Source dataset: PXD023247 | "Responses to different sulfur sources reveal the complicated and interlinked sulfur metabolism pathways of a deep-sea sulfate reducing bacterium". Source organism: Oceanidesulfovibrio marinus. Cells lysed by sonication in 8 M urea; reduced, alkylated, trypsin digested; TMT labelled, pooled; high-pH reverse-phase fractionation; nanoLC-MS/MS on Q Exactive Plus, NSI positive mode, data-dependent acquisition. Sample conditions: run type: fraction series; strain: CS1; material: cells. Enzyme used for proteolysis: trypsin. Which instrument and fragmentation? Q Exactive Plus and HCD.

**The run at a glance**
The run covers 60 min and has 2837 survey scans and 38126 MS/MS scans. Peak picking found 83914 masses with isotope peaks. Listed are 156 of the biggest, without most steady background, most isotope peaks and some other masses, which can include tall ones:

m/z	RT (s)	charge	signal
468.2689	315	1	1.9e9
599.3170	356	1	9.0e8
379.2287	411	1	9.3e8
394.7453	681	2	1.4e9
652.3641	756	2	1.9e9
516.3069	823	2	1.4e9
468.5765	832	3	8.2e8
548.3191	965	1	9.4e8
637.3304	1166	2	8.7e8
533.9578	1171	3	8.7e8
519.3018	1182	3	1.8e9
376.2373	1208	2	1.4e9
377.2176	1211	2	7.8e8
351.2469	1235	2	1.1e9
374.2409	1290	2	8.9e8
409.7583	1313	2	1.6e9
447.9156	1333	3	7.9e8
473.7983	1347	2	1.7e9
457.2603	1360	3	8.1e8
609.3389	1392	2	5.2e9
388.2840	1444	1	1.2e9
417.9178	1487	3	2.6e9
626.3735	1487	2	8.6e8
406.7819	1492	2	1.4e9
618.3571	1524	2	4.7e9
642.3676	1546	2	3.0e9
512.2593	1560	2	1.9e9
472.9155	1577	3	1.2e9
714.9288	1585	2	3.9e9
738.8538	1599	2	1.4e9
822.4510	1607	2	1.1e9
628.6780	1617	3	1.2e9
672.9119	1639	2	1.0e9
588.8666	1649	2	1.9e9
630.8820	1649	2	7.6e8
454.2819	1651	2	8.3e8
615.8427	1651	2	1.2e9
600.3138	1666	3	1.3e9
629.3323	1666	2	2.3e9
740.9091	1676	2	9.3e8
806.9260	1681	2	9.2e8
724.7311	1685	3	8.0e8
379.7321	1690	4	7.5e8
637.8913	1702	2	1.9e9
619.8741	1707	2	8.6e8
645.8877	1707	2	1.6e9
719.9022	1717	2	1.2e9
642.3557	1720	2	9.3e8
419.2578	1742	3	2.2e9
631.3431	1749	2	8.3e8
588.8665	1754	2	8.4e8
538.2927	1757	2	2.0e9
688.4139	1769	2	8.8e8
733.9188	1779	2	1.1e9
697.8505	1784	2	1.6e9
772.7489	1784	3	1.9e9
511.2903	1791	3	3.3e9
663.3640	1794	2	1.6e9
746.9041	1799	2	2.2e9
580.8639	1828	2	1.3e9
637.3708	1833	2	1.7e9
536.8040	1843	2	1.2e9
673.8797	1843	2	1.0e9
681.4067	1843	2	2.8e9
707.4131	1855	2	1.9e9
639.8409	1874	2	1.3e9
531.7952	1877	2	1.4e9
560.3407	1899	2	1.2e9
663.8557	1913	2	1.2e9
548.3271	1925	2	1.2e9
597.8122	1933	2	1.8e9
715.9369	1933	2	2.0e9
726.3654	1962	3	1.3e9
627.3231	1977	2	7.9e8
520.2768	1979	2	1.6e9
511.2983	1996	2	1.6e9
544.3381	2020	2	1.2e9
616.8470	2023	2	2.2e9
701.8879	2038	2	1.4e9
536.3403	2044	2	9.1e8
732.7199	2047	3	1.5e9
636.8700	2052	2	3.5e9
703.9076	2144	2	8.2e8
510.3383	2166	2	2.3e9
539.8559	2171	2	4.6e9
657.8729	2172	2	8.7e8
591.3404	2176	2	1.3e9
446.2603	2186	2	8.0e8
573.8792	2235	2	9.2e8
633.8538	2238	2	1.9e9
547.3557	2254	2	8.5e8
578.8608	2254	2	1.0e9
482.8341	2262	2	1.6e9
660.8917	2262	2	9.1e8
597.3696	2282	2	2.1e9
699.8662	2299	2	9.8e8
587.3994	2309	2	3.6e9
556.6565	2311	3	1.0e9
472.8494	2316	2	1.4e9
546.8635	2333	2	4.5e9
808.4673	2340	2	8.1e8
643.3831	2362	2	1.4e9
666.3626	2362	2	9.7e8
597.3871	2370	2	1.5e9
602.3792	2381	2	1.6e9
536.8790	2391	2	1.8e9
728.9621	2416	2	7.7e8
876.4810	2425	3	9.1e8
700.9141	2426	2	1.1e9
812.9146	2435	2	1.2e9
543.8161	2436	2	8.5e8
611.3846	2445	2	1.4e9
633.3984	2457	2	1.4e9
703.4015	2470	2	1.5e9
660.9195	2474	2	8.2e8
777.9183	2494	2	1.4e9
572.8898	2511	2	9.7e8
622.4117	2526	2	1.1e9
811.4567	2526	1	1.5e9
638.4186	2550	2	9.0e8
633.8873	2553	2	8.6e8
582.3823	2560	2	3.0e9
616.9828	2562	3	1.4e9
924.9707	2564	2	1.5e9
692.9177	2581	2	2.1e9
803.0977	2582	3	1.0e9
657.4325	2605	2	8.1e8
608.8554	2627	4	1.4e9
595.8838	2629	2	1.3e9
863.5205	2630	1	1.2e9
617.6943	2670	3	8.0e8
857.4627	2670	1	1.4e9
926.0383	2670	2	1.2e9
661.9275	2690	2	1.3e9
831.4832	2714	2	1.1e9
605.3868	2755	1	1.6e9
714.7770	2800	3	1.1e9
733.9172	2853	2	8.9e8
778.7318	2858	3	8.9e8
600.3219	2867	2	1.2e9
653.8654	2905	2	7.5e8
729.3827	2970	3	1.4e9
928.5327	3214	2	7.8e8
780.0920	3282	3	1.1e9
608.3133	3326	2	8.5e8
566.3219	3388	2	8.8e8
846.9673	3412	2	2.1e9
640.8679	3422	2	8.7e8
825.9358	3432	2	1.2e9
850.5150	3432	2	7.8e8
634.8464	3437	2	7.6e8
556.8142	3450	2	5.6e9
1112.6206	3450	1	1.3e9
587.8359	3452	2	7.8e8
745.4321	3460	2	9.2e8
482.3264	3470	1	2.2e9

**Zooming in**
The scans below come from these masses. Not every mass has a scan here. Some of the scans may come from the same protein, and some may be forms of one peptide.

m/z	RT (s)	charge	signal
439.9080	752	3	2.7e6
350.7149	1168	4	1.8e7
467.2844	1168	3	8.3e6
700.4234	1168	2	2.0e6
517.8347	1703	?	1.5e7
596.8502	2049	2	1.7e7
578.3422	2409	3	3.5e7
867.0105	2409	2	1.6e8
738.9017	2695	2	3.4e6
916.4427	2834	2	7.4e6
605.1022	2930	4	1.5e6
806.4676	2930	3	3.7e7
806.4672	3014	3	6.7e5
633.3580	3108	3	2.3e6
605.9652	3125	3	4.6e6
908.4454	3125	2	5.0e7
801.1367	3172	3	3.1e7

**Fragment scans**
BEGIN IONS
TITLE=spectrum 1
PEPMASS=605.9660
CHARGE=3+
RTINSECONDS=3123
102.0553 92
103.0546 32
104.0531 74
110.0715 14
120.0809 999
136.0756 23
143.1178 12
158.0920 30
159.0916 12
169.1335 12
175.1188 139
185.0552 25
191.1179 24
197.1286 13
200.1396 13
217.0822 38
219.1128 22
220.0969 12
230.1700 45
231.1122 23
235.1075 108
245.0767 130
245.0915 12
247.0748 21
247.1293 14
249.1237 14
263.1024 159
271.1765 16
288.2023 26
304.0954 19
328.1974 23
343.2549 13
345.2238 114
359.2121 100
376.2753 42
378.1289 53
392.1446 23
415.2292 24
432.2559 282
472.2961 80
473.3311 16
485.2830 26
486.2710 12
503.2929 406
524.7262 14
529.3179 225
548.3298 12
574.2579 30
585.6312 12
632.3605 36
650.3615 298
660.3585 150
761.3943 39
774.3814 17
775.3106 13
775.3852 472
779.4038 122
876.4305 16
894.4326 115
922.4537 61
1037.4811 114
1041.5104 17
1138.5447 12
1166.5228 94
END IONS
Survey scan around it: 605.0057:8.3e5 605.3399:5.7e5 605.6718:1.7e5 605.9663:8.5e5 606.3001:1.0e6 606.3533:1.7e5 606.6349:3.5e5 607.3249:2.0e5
Best candidate: [TMT6plex]-ELGMDFDEFASGLR
Confidence: 0.99
Fragment annotation: imm(E) (102.0553), imm(M) (104.0531), imm(F) (120.0809), y1-NH3+ (158.0920), y1+ (175.1188), int(FA-CO) (191.1179), int(DE-CO) (217.0822), int(FA) (219.1128), whole tag (230.1700), int(DF-CO) (235.1075), int(DE) (245.0767), int(MD) (247.0748), int(DF) (263.1024), y2-NH3+ (271.1765), y2+ (288.2023), int(GMD) (304.0954), y3-NH3+ (328.1974), y3+ (345.2238), b1+ (359.2121), int(DFD) (378.1289), int(FDE) (392.1446), y4-NH3+ (415.2292), y4+ (432.2559), b2+ (472.2961), y5-H2O+ (485.2830), y5-NH3+ (486.2710), y5+ (503.2929), b3+ (529.3179), a4+ (632.3605), y6+ (650.3615), b4+ (660.3585), y7-H2O+ (761.3943), b5+ (775.3852), y7+ (779.4038), y8+ (894.4326), b6+ (922.4537), b7+ (1037.4811), b8+ (1166.5228)

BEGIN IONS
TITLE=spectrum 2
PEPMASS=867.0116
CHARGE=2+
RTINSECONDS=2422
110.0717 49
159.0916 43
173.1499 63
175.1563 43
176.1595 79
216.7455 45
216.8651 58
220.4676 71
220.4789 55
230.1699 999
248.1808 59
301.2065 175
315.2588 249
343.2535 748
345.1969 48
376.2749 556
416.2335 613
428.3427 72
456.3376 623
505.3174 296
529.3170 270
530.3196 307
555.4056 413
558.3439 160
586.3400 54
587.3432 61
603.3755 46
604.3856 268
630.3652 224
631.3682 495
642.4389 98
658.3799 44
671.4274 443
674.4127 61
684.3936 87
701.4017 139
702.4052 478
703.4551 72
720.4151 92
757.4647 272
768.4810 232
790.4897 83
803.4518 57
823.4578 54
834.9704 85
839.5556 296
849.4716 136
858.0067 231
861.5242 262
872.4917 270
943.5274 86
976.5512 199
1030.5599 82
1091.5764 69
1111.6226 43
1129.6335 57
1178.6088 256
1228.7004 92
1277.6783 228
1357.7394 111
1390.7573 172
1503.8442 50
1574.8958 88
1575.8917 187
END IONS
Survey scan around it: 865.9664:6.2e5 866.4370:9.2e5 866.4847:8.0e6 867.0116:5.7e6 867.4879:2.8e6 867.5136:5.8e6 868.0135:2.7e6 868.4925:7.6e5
Best candidate: [TMT6plex]-LIVSDDASVVEK[TMT6plex]
Confidence: 0.99
Fragment annotation: whole tag (230.1699), a1+ (315.2588), b1+ (343.2535), y1+ (376.2749), a2+ (428.3427), b2+ (456.3376), y2+ (505.3174), b3+ (555.4056), y3+ (604.3856), b4+ (642.4389), y4+ (703.4551), b5+ (757.4647), y5+ (790.4897), precursor-H2O++ (858.0067), y6+ (861.5242), b6+ (872.4917), b7+ (943.5274), y7+ (976.5512), b8+ (1030.5599), y8+ (1091.5764), b9-H2O+ (1111.6226), b9+ (1129.6335), y9+ (1178.6088), b10+ (1228.7004), y10+ (1277.6783), b11+ (1357.7394), y11+ (1390.7573)

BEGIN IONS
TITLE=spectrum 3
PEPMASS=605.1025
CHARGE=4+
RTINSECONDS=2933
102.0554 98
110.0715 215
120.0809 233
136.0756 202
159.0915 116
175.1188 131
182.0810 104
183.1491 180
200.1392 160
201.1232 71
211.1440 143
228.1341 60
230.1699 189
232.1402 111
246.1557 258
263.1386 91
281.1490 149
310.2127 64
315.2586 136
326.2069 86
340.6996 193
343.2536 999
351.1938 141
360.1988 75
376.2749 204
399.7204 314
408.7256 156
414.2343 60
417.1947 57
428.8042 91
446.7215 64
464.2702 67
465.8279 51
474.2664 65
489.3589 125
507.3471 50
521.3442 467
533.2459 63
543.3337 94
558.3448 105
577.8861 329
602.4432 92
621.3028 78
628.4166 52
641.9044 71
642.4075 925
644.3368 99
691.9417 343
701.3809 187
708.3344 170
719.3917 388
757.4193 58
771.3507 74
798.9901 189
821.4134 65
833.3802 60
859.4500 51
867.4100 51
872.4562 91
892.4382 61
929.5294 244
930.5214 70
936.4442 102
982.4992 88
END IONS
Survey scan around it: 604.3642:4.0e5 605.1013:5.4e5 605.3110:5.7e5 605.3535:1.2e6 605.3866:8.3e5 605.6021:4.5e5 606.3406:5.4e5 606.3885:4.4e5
Best candidate: [TMT6plex]-K[TMT6plex]VGIGQLEVVDLSM[Oxidation]LDAR
Confidence: 0.99
Fragment annotation: imm(E) (102.0554), y1+ (175.1188), int(GIG) (228.1341), whole tag (230.1699), y2+ (246.1557), b4++ (428.8042), y4+ (474.2664), b6++ (521.3442), b7++ (577.8861), y5+ (621.3028), b8++ (642.4075), y6-CH4SO+ (644.3368), b9++ (691.9417), y6+ (708.3344), y7-CH4SO+ (757.4193), b11++ (798.9901), y7+ (821.4134), y8+ (936.4442)

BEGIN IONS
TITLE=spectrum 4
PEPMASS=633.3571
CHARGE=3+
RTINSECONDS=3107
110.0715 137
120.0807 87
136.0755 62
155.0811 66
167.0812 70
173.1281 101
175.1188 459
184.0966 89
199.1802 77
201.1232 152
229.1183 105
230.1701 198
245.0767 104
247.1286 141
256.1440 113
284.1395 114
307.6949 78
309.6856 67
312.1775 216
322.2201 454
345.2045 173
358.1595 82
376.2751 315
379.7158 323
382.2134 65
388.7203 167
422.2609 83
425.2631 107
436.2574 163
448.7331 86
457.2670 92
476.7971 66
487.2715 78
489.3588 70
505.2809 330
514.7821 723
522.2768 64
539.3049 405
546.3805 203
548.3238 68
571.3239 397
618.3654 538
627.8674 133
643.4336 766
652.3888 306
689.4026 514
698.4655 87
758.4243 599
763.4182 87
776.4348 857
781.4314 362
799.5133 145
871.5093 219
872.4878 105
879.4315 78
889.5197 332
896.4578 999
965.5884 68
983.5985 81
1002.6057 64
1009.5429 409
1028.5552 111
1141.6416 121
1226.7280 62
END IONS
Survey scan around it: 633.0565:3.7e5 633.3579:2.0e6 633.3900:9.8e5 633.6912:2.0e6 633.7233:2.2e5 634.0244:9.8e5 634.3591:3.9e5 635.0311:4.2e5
Best candidate: [TMT6plex]-STSLASLIDEINLHR
Confidence: 0.99
Fragment annotation: imm(H) (110.0715), int(SL-CO) (173.1281), y1+ (175.1188), int(SL) (201.1232), int(ID) (229.1183), whole tag (230.1701), int(DE) (245.0767), y2+ (312.1775), int(IDE) (358.1595), y6-H2O++ (382.2134), y3+ (425.2631), y7++ (448.7331), b3-H2O+ (487.2715), b3+ (505.2809), y4-NH3+ (522.2768), y4+ (539.3049), b4+ (618.3654), y5+ (652.3888), b5+ (689.4026), b6-H2O+ (758.4243), y6-H2O+ (763.4182), b6+ (776.4348), y6+ (781.4314), b7-H2O+ (871.5093), y7-NH3+ (879.4315), b7+ (889.5197), y7+ (896.4578), b8+ (1002.6057), y8+ (1009.5429)

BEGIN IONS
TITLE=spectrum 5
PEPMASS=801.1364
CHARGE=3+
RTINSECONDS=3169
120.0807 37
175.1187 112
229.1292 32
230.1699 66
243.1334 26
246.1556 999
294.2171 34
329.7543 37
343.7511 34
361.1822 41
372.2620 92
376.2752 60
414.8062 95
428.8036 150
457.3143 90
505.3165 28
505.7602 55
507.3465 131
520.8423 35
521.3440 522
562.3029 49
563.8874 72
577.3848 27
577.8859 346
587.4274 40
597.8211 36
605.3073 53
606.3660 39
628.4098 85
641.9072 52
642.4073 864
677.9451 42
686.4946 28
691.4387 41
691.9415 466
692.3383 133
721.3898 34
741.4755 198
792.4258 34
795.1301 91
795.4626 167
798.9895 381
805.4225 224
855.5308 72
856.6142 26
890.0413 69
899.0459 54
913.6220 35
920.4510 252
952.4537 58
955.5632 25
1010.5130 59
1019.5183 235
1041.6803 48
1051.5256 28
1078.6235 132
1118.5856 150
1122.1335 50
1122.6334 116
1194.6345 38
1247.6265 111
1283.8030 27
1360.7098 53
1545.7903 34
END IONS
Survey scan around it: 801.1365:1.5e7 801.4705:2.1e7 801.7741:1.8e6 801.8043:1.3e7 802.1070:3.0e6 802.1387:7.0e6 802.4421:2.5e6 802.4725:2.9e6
Compared with scan 3, the neutral mass is about 15.99 Da lighter. Shared peaks include that scan's b4++, b6++, b7++, b8++, b9++, b11++, y1+ and y2+. Moved by the same mass: scan 3's y5+ to 605.3073, y6+ to 692.3383, y7+ to 805.4225, y8+ to 920.4510.
Best candidate: [TMT6plex]-K[TMT6plex]VGIGQLEVVDLSMLDAR
Confidence: 0.99
Fragment annotation: y1+ (175.1187), y2-NH3+ (229.1292), whole tag (230.1699), int(LE) (243.1334), y2+ (246.1556), b1++ (294.2171), b2++ (343.7511), y3+ (361.1822), b3++ (372.2620), b4++ (428.8036), b5++ (457.3143), b6++ (521.3440), b7++ (577.8859), b1+ (587.4274), y5+ (605.3073), b8++ (642.4073), b2+ (686.4946), b9++ (691.9415), y6+ (692.3383), b10++ (741.4755), precursor-H2O+++ (795.1301), precursor-NH3+++ (795.4626), b11++ (798.9895), y7+ (805.4225), b12++ (855.5308), b13-H2O++ (890.0413), b13++ (899.0459), b5+ (913.6220), y8+ (920.4510), b14-H2O++ (955.5632), y9+ (1019.5183), b6+ (1041.6803), b16++ (1078.6235), y10+ (1118.5856), y11+ (1247.6265), b8+ (1283.8030), y12+ (1360.7098), y14+ (1545.7903)

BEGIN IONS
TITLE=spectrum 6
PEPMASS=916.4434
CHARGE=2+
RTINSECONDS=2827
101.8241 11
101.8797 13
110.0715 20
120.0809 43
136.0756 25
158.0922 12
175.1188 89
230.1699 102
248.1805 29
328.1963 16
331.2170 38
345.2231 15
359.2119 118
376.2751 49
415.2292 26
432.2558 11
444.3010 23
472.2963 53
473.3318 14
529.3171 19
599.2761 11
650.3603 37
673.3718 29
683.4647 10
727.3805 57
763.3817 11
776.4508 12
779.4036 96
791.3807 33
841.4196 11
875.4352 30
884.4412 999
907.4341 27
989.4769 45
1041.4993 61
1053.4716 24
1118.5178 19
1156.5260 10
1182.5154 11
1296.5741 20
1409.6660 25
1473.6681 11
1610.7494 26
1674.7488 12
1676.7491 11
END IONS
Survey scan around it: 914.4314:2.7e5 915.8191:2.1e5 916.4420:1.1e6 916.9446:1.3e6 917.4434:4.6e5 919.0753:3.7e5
Against scan 1, this peptide measures about 16.00 Da heavier. Shared peaks include that scan's b1+, b2+, b3+, y1+, y3+, y4+, y6+ and y7+. Shifted by that mass: scan 1's b5+ to 791.3807, b7+ to 1053.4716, b8+ to 1182.5154.
Best candidate: [TMT6plex]-ELGM[Oxidation]DFDEFASGLR
Confidence: 0.99
Fragment annotation: imm(F) (120.0809), y1-NH3+ (158.0922), y1+ (175.1188), whole tag (230.1699), y3-NH3+ (328.1963), a1+ (331.2170), y3+ (345.2231), b1+ (359.2119), y4-NH3+ (415.2292), y4+ (432.2558), a2+ (444.3010), b2+ (472.2963), b3+ (529.3171), y6+ (650.3603), b5-CH4SO+ (727.3805), a5+ (763.3817), y7+ (779.4036), b5+ (791.3807), precursor-CH4SO++ (884.4412), precursor-H2O++ (907.4341), b7-CH4SO+ (989.4769), y9+ (1041.4993), b7+ (1053.4716), b8-CH4SO+ (1118.5178), y10+ (1156.5260), b8+ (1182.5154), y13-CH4SO+ (1409.6660), y13+ (1473.6681)

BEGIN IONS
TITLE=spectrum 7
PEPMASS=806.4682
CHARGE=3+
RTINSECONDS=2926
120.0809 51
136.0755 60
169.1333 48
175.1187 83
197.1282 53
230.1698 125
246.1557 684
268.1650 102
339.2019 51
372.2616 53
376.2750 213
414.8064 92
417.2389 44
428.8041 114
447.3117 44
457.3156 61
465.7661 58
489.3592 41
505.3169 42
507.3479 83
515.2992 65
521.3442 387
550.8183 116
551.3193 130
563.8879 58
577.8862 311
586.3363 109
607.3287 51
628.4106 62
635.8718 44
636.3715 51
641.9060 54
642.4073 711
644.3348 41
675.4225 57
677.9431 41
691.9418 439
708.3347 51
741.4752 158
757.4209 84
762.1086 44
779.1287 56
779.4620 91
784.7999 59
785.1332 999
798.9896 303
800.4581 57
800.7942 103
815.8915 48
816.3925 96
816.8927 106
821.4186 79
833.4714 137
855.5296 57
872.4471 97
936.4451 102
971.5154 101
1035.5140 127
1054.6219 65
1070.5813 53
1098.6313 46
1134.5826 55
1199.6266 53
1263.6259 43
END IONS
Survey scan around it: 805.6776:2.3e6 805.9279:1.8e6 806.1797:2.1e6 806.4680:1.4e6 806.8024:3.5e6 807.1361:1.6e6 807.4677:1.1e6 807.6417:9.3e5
Same neutral mass as scan 3, in a different charge state and at about the same time. The peaks in common include scan 3's b8++, b9++, b11++, y1+, y2+, y6+, y7+ and y8+.
Best candidate: [TMT6plex]-K[TMT6plex]VGIGQLEVVDLSM[Oxidation]LDAR
Confidence: 0.99
Fragment annotation: y1+ (175.1187), whole tag (230.1698), y2+ (246.1557), b3++ (372.2616), b4++ (428.8041), b5++ (457.3156), b6++ (521.3442), b7++ (577.8862), b8++ (642.4073), y6-CH4SO+ (644.3348), b9++ (691.9418), y6+ (708.3347), b10++ (741.4752), y7-CH4SO+ (757.4209), precursor-CH4SO+++ (785.1332), b11++ (798.9896), precursor-H2O+++ (800.4581), precursor-NH3+++ (800.7942), y7+ (821.4186), b12++ (855.5296), y8-CH4SO+ (872.4471), y8+ (936.4451), y9-CH4SO+ (971.5154), y9+ (1035.5140), y10-CH4SO+ (1070.5813), y10+ (1134.5826), y11-CH4SO+ (1199.6266), y11+ (1263.6259)

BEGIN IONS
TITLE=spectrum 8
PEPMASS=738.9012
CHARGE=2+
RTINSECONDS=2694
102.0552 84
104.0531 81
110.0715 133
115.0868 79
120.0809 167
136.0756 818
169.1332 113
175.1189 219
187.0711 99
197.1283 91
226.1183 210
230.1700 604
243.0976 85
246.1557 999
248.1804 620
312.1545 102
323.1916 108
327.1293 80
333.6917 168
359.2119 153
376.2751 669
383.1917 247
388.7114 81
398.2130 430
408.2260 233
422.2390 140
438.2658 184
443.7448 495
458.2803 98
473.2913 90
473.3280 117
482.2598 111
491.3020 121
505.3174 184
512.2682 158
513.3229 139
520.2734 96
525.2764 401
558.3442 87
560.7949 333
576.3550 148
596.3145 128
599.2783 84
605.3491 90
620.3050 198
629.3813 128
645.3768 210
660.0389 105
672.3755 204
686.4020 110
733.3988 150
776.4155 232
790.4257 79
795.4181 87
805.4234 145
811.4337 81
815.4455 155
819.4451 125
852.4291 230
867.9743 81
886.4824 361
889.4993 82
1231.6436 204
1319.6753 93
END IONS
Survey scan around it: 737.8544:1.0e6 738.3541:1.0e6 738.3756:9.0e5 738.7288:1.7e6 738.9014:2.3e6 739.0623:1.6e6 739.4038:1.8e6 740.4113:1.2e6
Compared with scan 5, this peptide measures about 924.60 Da lighter. Recurring here: that scan's y1+, y2+ and y7+. Shifted by that mass: that scan's b8+ to 359.2119 (b1+ here).
Best candidate: [TMT6plex]-EVVDLSMLDAR
Confidence: 0.99
Fragment annotation: imm(E) (102.0552), imm(M) (104.0531), y1+ (175.1189), whole tag (230.1700), y2+ (246.1557), b1+ (359.2119), b2+ (458.2803), b4+ (672.3755), y7+ (805.4234), b9+ (1231.6436)

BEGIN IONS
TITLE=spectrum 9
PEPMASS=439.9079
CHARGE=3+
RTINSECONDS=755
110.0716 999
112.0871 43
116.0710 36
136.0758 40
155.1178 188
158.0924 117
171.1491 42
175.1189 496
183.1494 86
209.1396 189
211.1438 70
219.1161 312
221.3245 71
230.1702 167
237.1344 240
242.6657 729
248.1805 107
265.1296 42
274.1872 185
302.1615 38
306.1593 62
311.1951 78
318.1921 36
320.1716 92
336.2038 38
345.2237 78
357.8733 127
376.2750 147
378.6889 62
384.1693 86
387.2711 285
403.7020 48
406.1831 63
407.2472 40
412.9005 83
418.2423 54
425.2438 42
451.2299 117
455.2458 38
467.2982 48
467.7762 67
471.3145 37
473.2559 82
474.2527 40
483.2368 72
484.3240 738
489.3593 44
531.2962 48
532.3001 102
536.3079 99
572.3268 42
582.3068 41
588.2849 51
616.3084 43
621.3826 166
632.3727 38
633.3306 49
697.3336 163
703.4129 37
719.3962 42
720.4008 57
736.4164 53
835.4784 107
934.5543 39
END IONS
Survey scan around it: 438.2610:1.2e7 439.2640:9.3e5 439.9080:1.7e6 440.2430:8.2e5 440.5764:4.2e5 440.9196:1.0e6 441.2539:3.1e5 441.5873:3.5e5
Best candidate: M[Oxidation]VHVVDHPLVR
Confidence: 0.99
Fragment annotation: imm(H) (110.0716), imm(R-NH3) (112.0871), y1-NH3+ (158.0924), y1+ (175.1189), int(PL-CO) (183.1494), int(VH-CO) (209.1396), int(PL) (211.1438), a2+ (219.1161), int(VH) (237.1344), y4++ (242.6657), y2+ (274.1872), y5++ (311.1951), b3-CH4SO+ (320.1716), int(VHV) (336.2038), y9+++ (357.8733), b3+ (384.1693), y3+ (387.2711), y7++ (418.2423), int(HVVD) (451.2299), a4+ (455.2458), y4-NH3+ (467.2982), y8++ (467.7762), b4+ (483.2368), y4+ (484.3240), y9++ (536.3079), b5+ (582.3068), y5+ (621.3826), b6-CH4SO+ (633.3306), b6+ (697.3336), y6+ (736.4164), y7+ (835.4784), y8+ (934.5543)

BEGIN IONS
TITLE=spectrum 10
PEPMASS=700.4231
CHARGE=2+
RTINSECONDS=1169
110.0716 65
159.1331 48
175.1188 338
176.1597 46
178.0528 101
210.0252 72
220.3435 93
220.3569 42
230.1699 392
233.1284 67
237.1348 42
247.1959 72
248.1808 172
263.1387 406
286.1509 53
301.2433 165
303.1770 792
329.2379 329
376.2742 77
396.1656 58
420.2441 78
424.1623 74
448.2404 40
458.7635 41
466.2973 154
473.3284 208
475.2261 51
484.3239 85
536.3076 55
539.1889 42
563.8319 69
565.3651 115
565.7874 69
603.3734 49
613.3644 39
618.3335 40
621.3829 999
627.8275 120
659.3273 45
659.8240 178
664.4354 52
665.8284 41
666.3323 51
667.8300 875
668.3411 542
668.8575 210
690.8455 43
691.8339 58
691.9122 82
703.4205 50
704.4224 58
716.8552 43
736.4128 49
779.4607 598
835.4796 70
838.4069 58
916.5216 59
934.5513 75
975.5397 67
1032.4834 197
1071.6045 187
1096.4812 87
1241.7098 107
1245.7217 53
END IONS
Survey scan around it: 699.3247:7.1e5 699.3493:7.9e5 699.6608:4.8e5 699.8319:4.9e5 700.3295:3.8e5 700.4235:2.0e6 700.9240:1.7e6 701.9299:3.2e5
Relative to scan 9, this peptide measures about 82.13 Da heavier. Shared peaks include scan 9's y1+, y4+, y5+, y6+, y7+, y8+ and y9++. Moved by the same mass: scan 9's b3+ to 466.2973 (b2+ here), b4+ to 565.3651 (b3+ here), b5+ to 664.4354 (b4+ here), b6+ to 779.4607 (b5+ here).
Best candidate: [TMT6plex]-VHVVDHPLVR
Confidence: 0.99
Fragment annotation: imm(H) (110.0716), y1+ (175.1188), whole tag (230.1699), a1+ (301.2433), b1+ (329.2379), b6++ (458.7635), b2+ (466.2973), y4+ (484.3239), y9++ (536.3076), b8++ (563.8319), b3+ (565.3651), b9++ (613.3644), y5+ (621.3829), b4+ (664.4354), precursor-NH3++ (691.9122), y6+ (736.4128), b5+ (779.4607), y7+ (835.4796), b6+ (916.5216), y8+ (934.5513), y9+ (1071.6045)

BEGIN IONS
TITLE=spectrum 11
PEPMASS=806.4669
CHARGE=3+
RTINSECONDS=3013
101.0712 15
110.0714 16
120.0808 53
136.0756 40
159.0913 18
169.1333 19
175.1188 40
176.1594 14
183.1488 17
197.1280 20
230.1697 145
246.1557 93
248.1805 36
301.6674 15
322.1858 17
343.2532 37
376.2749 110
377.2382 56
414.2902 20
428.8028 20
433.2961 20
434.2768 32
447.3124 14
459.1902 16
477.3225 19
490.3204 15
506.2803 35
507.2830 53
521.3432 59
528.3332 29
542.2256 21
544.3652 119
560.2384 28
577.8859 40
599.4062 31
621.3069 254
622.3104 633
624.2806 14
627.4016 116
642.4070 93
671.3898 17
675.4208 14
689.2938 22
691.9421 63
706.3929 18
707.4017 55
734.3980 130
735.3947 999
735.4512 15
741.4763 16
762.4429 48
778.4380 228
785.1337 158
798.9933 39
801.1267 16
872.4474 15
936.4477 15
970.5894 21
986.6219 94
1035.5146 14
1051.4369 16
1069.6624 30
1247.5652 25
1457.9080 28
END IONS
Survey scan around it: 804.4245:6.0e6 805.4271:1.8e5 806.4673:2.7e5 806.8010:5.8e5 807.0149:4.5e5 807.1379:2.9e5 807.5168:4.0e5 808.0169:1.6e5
Same neutral mass as scan 3, in a different charge state. Shared peaks include scan 3's b7++, b8++, b9++, b11++, y1+, y2+, y5+ and y8+.
Best candidate: [TMT6plex]-K[TMT6plex]VGIGQLEVVDLSM[Oxidation]LDAR
Confidence: 0.99
Fragment annotation: imm(Q) (101.0712), y1+ (175.1188), whole tag (230.1697), y2+ (246.1557), b4++ (428.8028), b6++ (521.3432), b7++ (577.8859), y5+ (621.3069), b8++ (642.4070), b9++ (691.9421), b10++ (741.4763), precursor-CH4SO+++ (785.1337), b11++ (798.9933), y8-CH4SO+ (872.4474), y8+ (936.4477), y9+ (1035.5146)

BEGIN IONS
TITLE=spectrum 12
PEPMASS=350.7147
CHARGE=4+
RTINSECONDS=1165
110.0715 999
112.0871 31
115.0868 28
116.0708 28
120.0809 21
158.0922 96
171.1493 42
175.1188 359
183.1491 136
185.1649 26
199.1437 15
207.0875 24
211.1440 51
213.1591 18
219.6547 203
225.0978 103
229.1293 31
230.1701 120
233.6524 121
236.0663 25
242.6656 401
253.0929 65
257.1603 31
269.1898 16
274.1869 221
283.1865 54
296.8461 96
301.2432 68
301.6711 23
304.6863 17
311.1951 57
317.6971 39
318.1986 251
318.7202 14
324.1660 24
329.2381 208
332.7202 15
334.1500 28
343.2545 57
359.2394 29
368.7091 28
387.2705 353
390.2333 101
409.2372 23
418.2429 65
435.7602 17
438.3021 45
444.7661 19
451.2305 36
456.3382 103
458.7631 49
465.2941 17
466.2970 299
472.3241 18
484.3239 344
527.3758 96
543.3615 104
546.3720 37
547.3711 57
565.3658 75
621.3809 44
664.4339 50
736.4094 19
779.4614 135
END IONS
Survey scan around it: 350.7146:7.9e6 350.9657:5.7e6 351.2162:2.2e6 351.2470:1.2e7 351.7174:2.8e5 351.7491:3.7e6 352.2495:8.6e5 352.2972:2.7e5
The same neutral mass as scan 10, at another charge and at about the same time. Shared peaks include that scan's b3+, b4+, b5+, b6++, y1+, y4+, y5+ and y6+.
Best candidate: [TMT6plex]-VHVVDHPLVR
Confidence: 0.99
Fragment annotation: imm(H) (110.0715), imm(R-NH3) (112.0871), y1-NH3+ (158.0922), int(VV-CO) (171.1493), y1+ (175.1188), int(PL-CO) (183.1491), int(LV-CO) (185.1649), int(VV) (199.1437), int(PL) (211.1440), int(LV) (213.1591), int(DH-CO) (225.0978), whole tag (230.1701), b2++ (233.6524), y4++ (242.6656), int(DH) (253.0929), y2-NH3+ (257.1603), y2+ (274.1869), b3++ (283.1865), a1+ (301.2432), y5++ (311.1951), b1+ (329.2381), b4++ (332.7202), y6++ (368.7091), y3+ (387.2705), b5++ (390.2333), y7-H2O++ (409.2372), y7++ (418.2429), a2+ (438.3021), int(HVVD) (451.2305), b6++ (458.7631), b2+ (466.2970), y4+ (484.3239), b3+ (565.3658), y5+ (621.3809), b4+ (664.4339), y6+ (736.4094), b5+ (779.4614)

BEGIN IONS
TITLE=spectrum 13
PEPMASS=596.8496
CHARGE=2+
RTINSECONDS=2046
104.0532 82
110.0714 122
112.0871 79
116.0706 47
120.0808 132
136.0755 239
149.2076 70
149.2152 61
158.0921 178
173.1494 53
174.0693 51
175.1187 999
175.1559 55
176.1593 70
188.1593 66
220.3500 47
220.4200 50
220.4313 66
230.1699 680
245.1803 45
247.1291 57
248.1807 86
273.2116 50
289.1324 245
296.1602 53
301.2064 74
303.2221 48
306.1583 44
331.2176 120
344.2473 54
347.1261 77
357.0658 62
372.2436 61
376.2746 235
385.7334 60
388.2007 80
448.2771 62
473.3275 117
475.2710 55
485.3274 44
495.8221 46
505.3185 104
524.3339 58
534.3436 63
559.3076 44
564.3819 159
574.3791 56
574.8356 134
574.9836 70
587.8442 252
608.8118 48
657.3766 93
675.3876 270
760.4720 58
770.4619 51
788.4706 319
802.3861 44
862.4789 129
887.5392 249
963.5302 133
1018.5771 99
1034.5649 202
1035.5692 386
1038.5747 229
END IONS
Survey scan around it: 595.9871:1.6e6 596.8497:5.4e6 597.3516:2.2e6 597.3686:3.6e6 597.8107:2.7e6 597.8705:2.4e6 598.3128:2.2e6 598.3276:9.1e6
Best candidate: [TMT6plex]-TGSLSIVMR
Confidence: 0.99
Fragment annotation: imm(M) (104.0532), imm(R-NH3) (112.0871), y1-NH3+ (158.0921), y1+ (175.1187), whole tag (230.1699), y2-NH3+ (289.1324), a1+ (303.2221), y2+ (306.1583), b1+ (331.2176), y3-NH3+ (388.2007), b3+ (475.2710), precursor-H2O++ (587.8442), b5-H2O+ (657.3766), b5+ (675.3876), a6+ (760.4720), b6-H2O+ (770.4619), b6+ (788.4706), y8+ (862.4789), b7+ (887.5392), b8+ (1018.5771)

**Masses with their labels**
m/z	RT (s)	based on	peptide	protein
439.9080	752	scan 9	M[Oxidation]VHVVDHPLVR	upp
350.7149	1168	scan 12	[TMT6plex]-VHVVDHPLVR	upp
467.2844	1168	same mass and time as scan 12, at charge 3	[TMT6plex]-VHVVDHPLVR	upp
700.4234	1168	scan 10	[TMT6plex]-VHVVDHPLVR	upp
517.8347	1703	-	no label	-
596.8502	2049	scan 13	[TMT6plex]-TGSLSIVMR	PilT/PilU family type 4a pilus ATPase (A0A6P1ZDQ2)
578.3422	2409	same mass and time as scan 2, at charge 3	[TMT6plex]-LIVSDDASVVEK[TMT6plex]	inorganic diphosphatase (A0A6M4XCM7)
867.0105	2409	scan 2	[TMT6plex]-LIVSDDASVVEK[TMT6plex]	inorganic diphosphatase (A0A6M4XCM7)
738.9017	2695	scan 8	[TMT6plex]-EVVDLSMLDAR	inorganic diphosphatase (A0A6M4XCM7)
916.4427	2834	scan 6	[TMT6plex]-ELGM[Oxidation]DFDEFASGLR	PilT/PilU family type 4a pilus ATPase (A0A6P1ZDQ2)
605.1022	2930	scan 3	[TMT6plex]-K[TMT6plex]VGIGQLEVVDLSM[Oxidation]LDAR	inorganic diphosphatase (A0A6M4XCM7)
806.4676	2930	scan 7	[TMT6plex]-K[TMT6plex]VGIGQLEVVDLSM[Oxidation]LDAR	inorganic diphosphatase (A0A6M4XCM7)
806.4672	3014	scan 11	[TMT6plex]-K[TMT6plex]VGIGQLEVVDLSM[Oxidation]LDAR	inorganic diphosphatase (A0A6M4XCM7)
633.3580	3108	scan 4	[TMT6plex]-STSLASLIDEINLHR	PilT/PilU family type 4a pilus ATPase (A0A6P1ZDQ2)
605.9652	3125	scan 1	[TMT6plex]-ELGMDFDEFASGLR	PilT/PilU family type 4a pilus ATPase (A0A6P1ZDQ2)
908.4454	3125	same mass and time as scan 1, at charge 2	[TMT6plex]-ELGMDFDEFASGLR	PilT/PilU family type 4a pilus ATPase (A0A6P1ZDQ2)
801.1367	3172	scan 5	[TMT6plex]-K[TMT6plex]VGIGQLEVVDLSMLDAR	inorganic diphosphatase (A0A6M4XCM7)

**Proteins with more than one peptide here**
- Scans 1, 4, 6 and 13: 3 peptides of PilT/PilU family type 4a pilus ATPase (DQK91_14980, A0A6P1ZDQ2). These scans cover residues 100-108, 148-162 and 188-201 of its 389 residues.
- Scans 2, 3, 5, 7, 8 and 11: 3 peptides of inorganic diphosphatase (DQK91_20870, A0A6M4XCM7). These scans cover residues 211-228 and 262-273 of its 306 residues.
- Scans 9, 10 and 12: 2 peptides of Uracil phosphoribosyltransferase (upp, A0A6P1ZEZ9). These scans cover residues 1-11 of its 207 residues.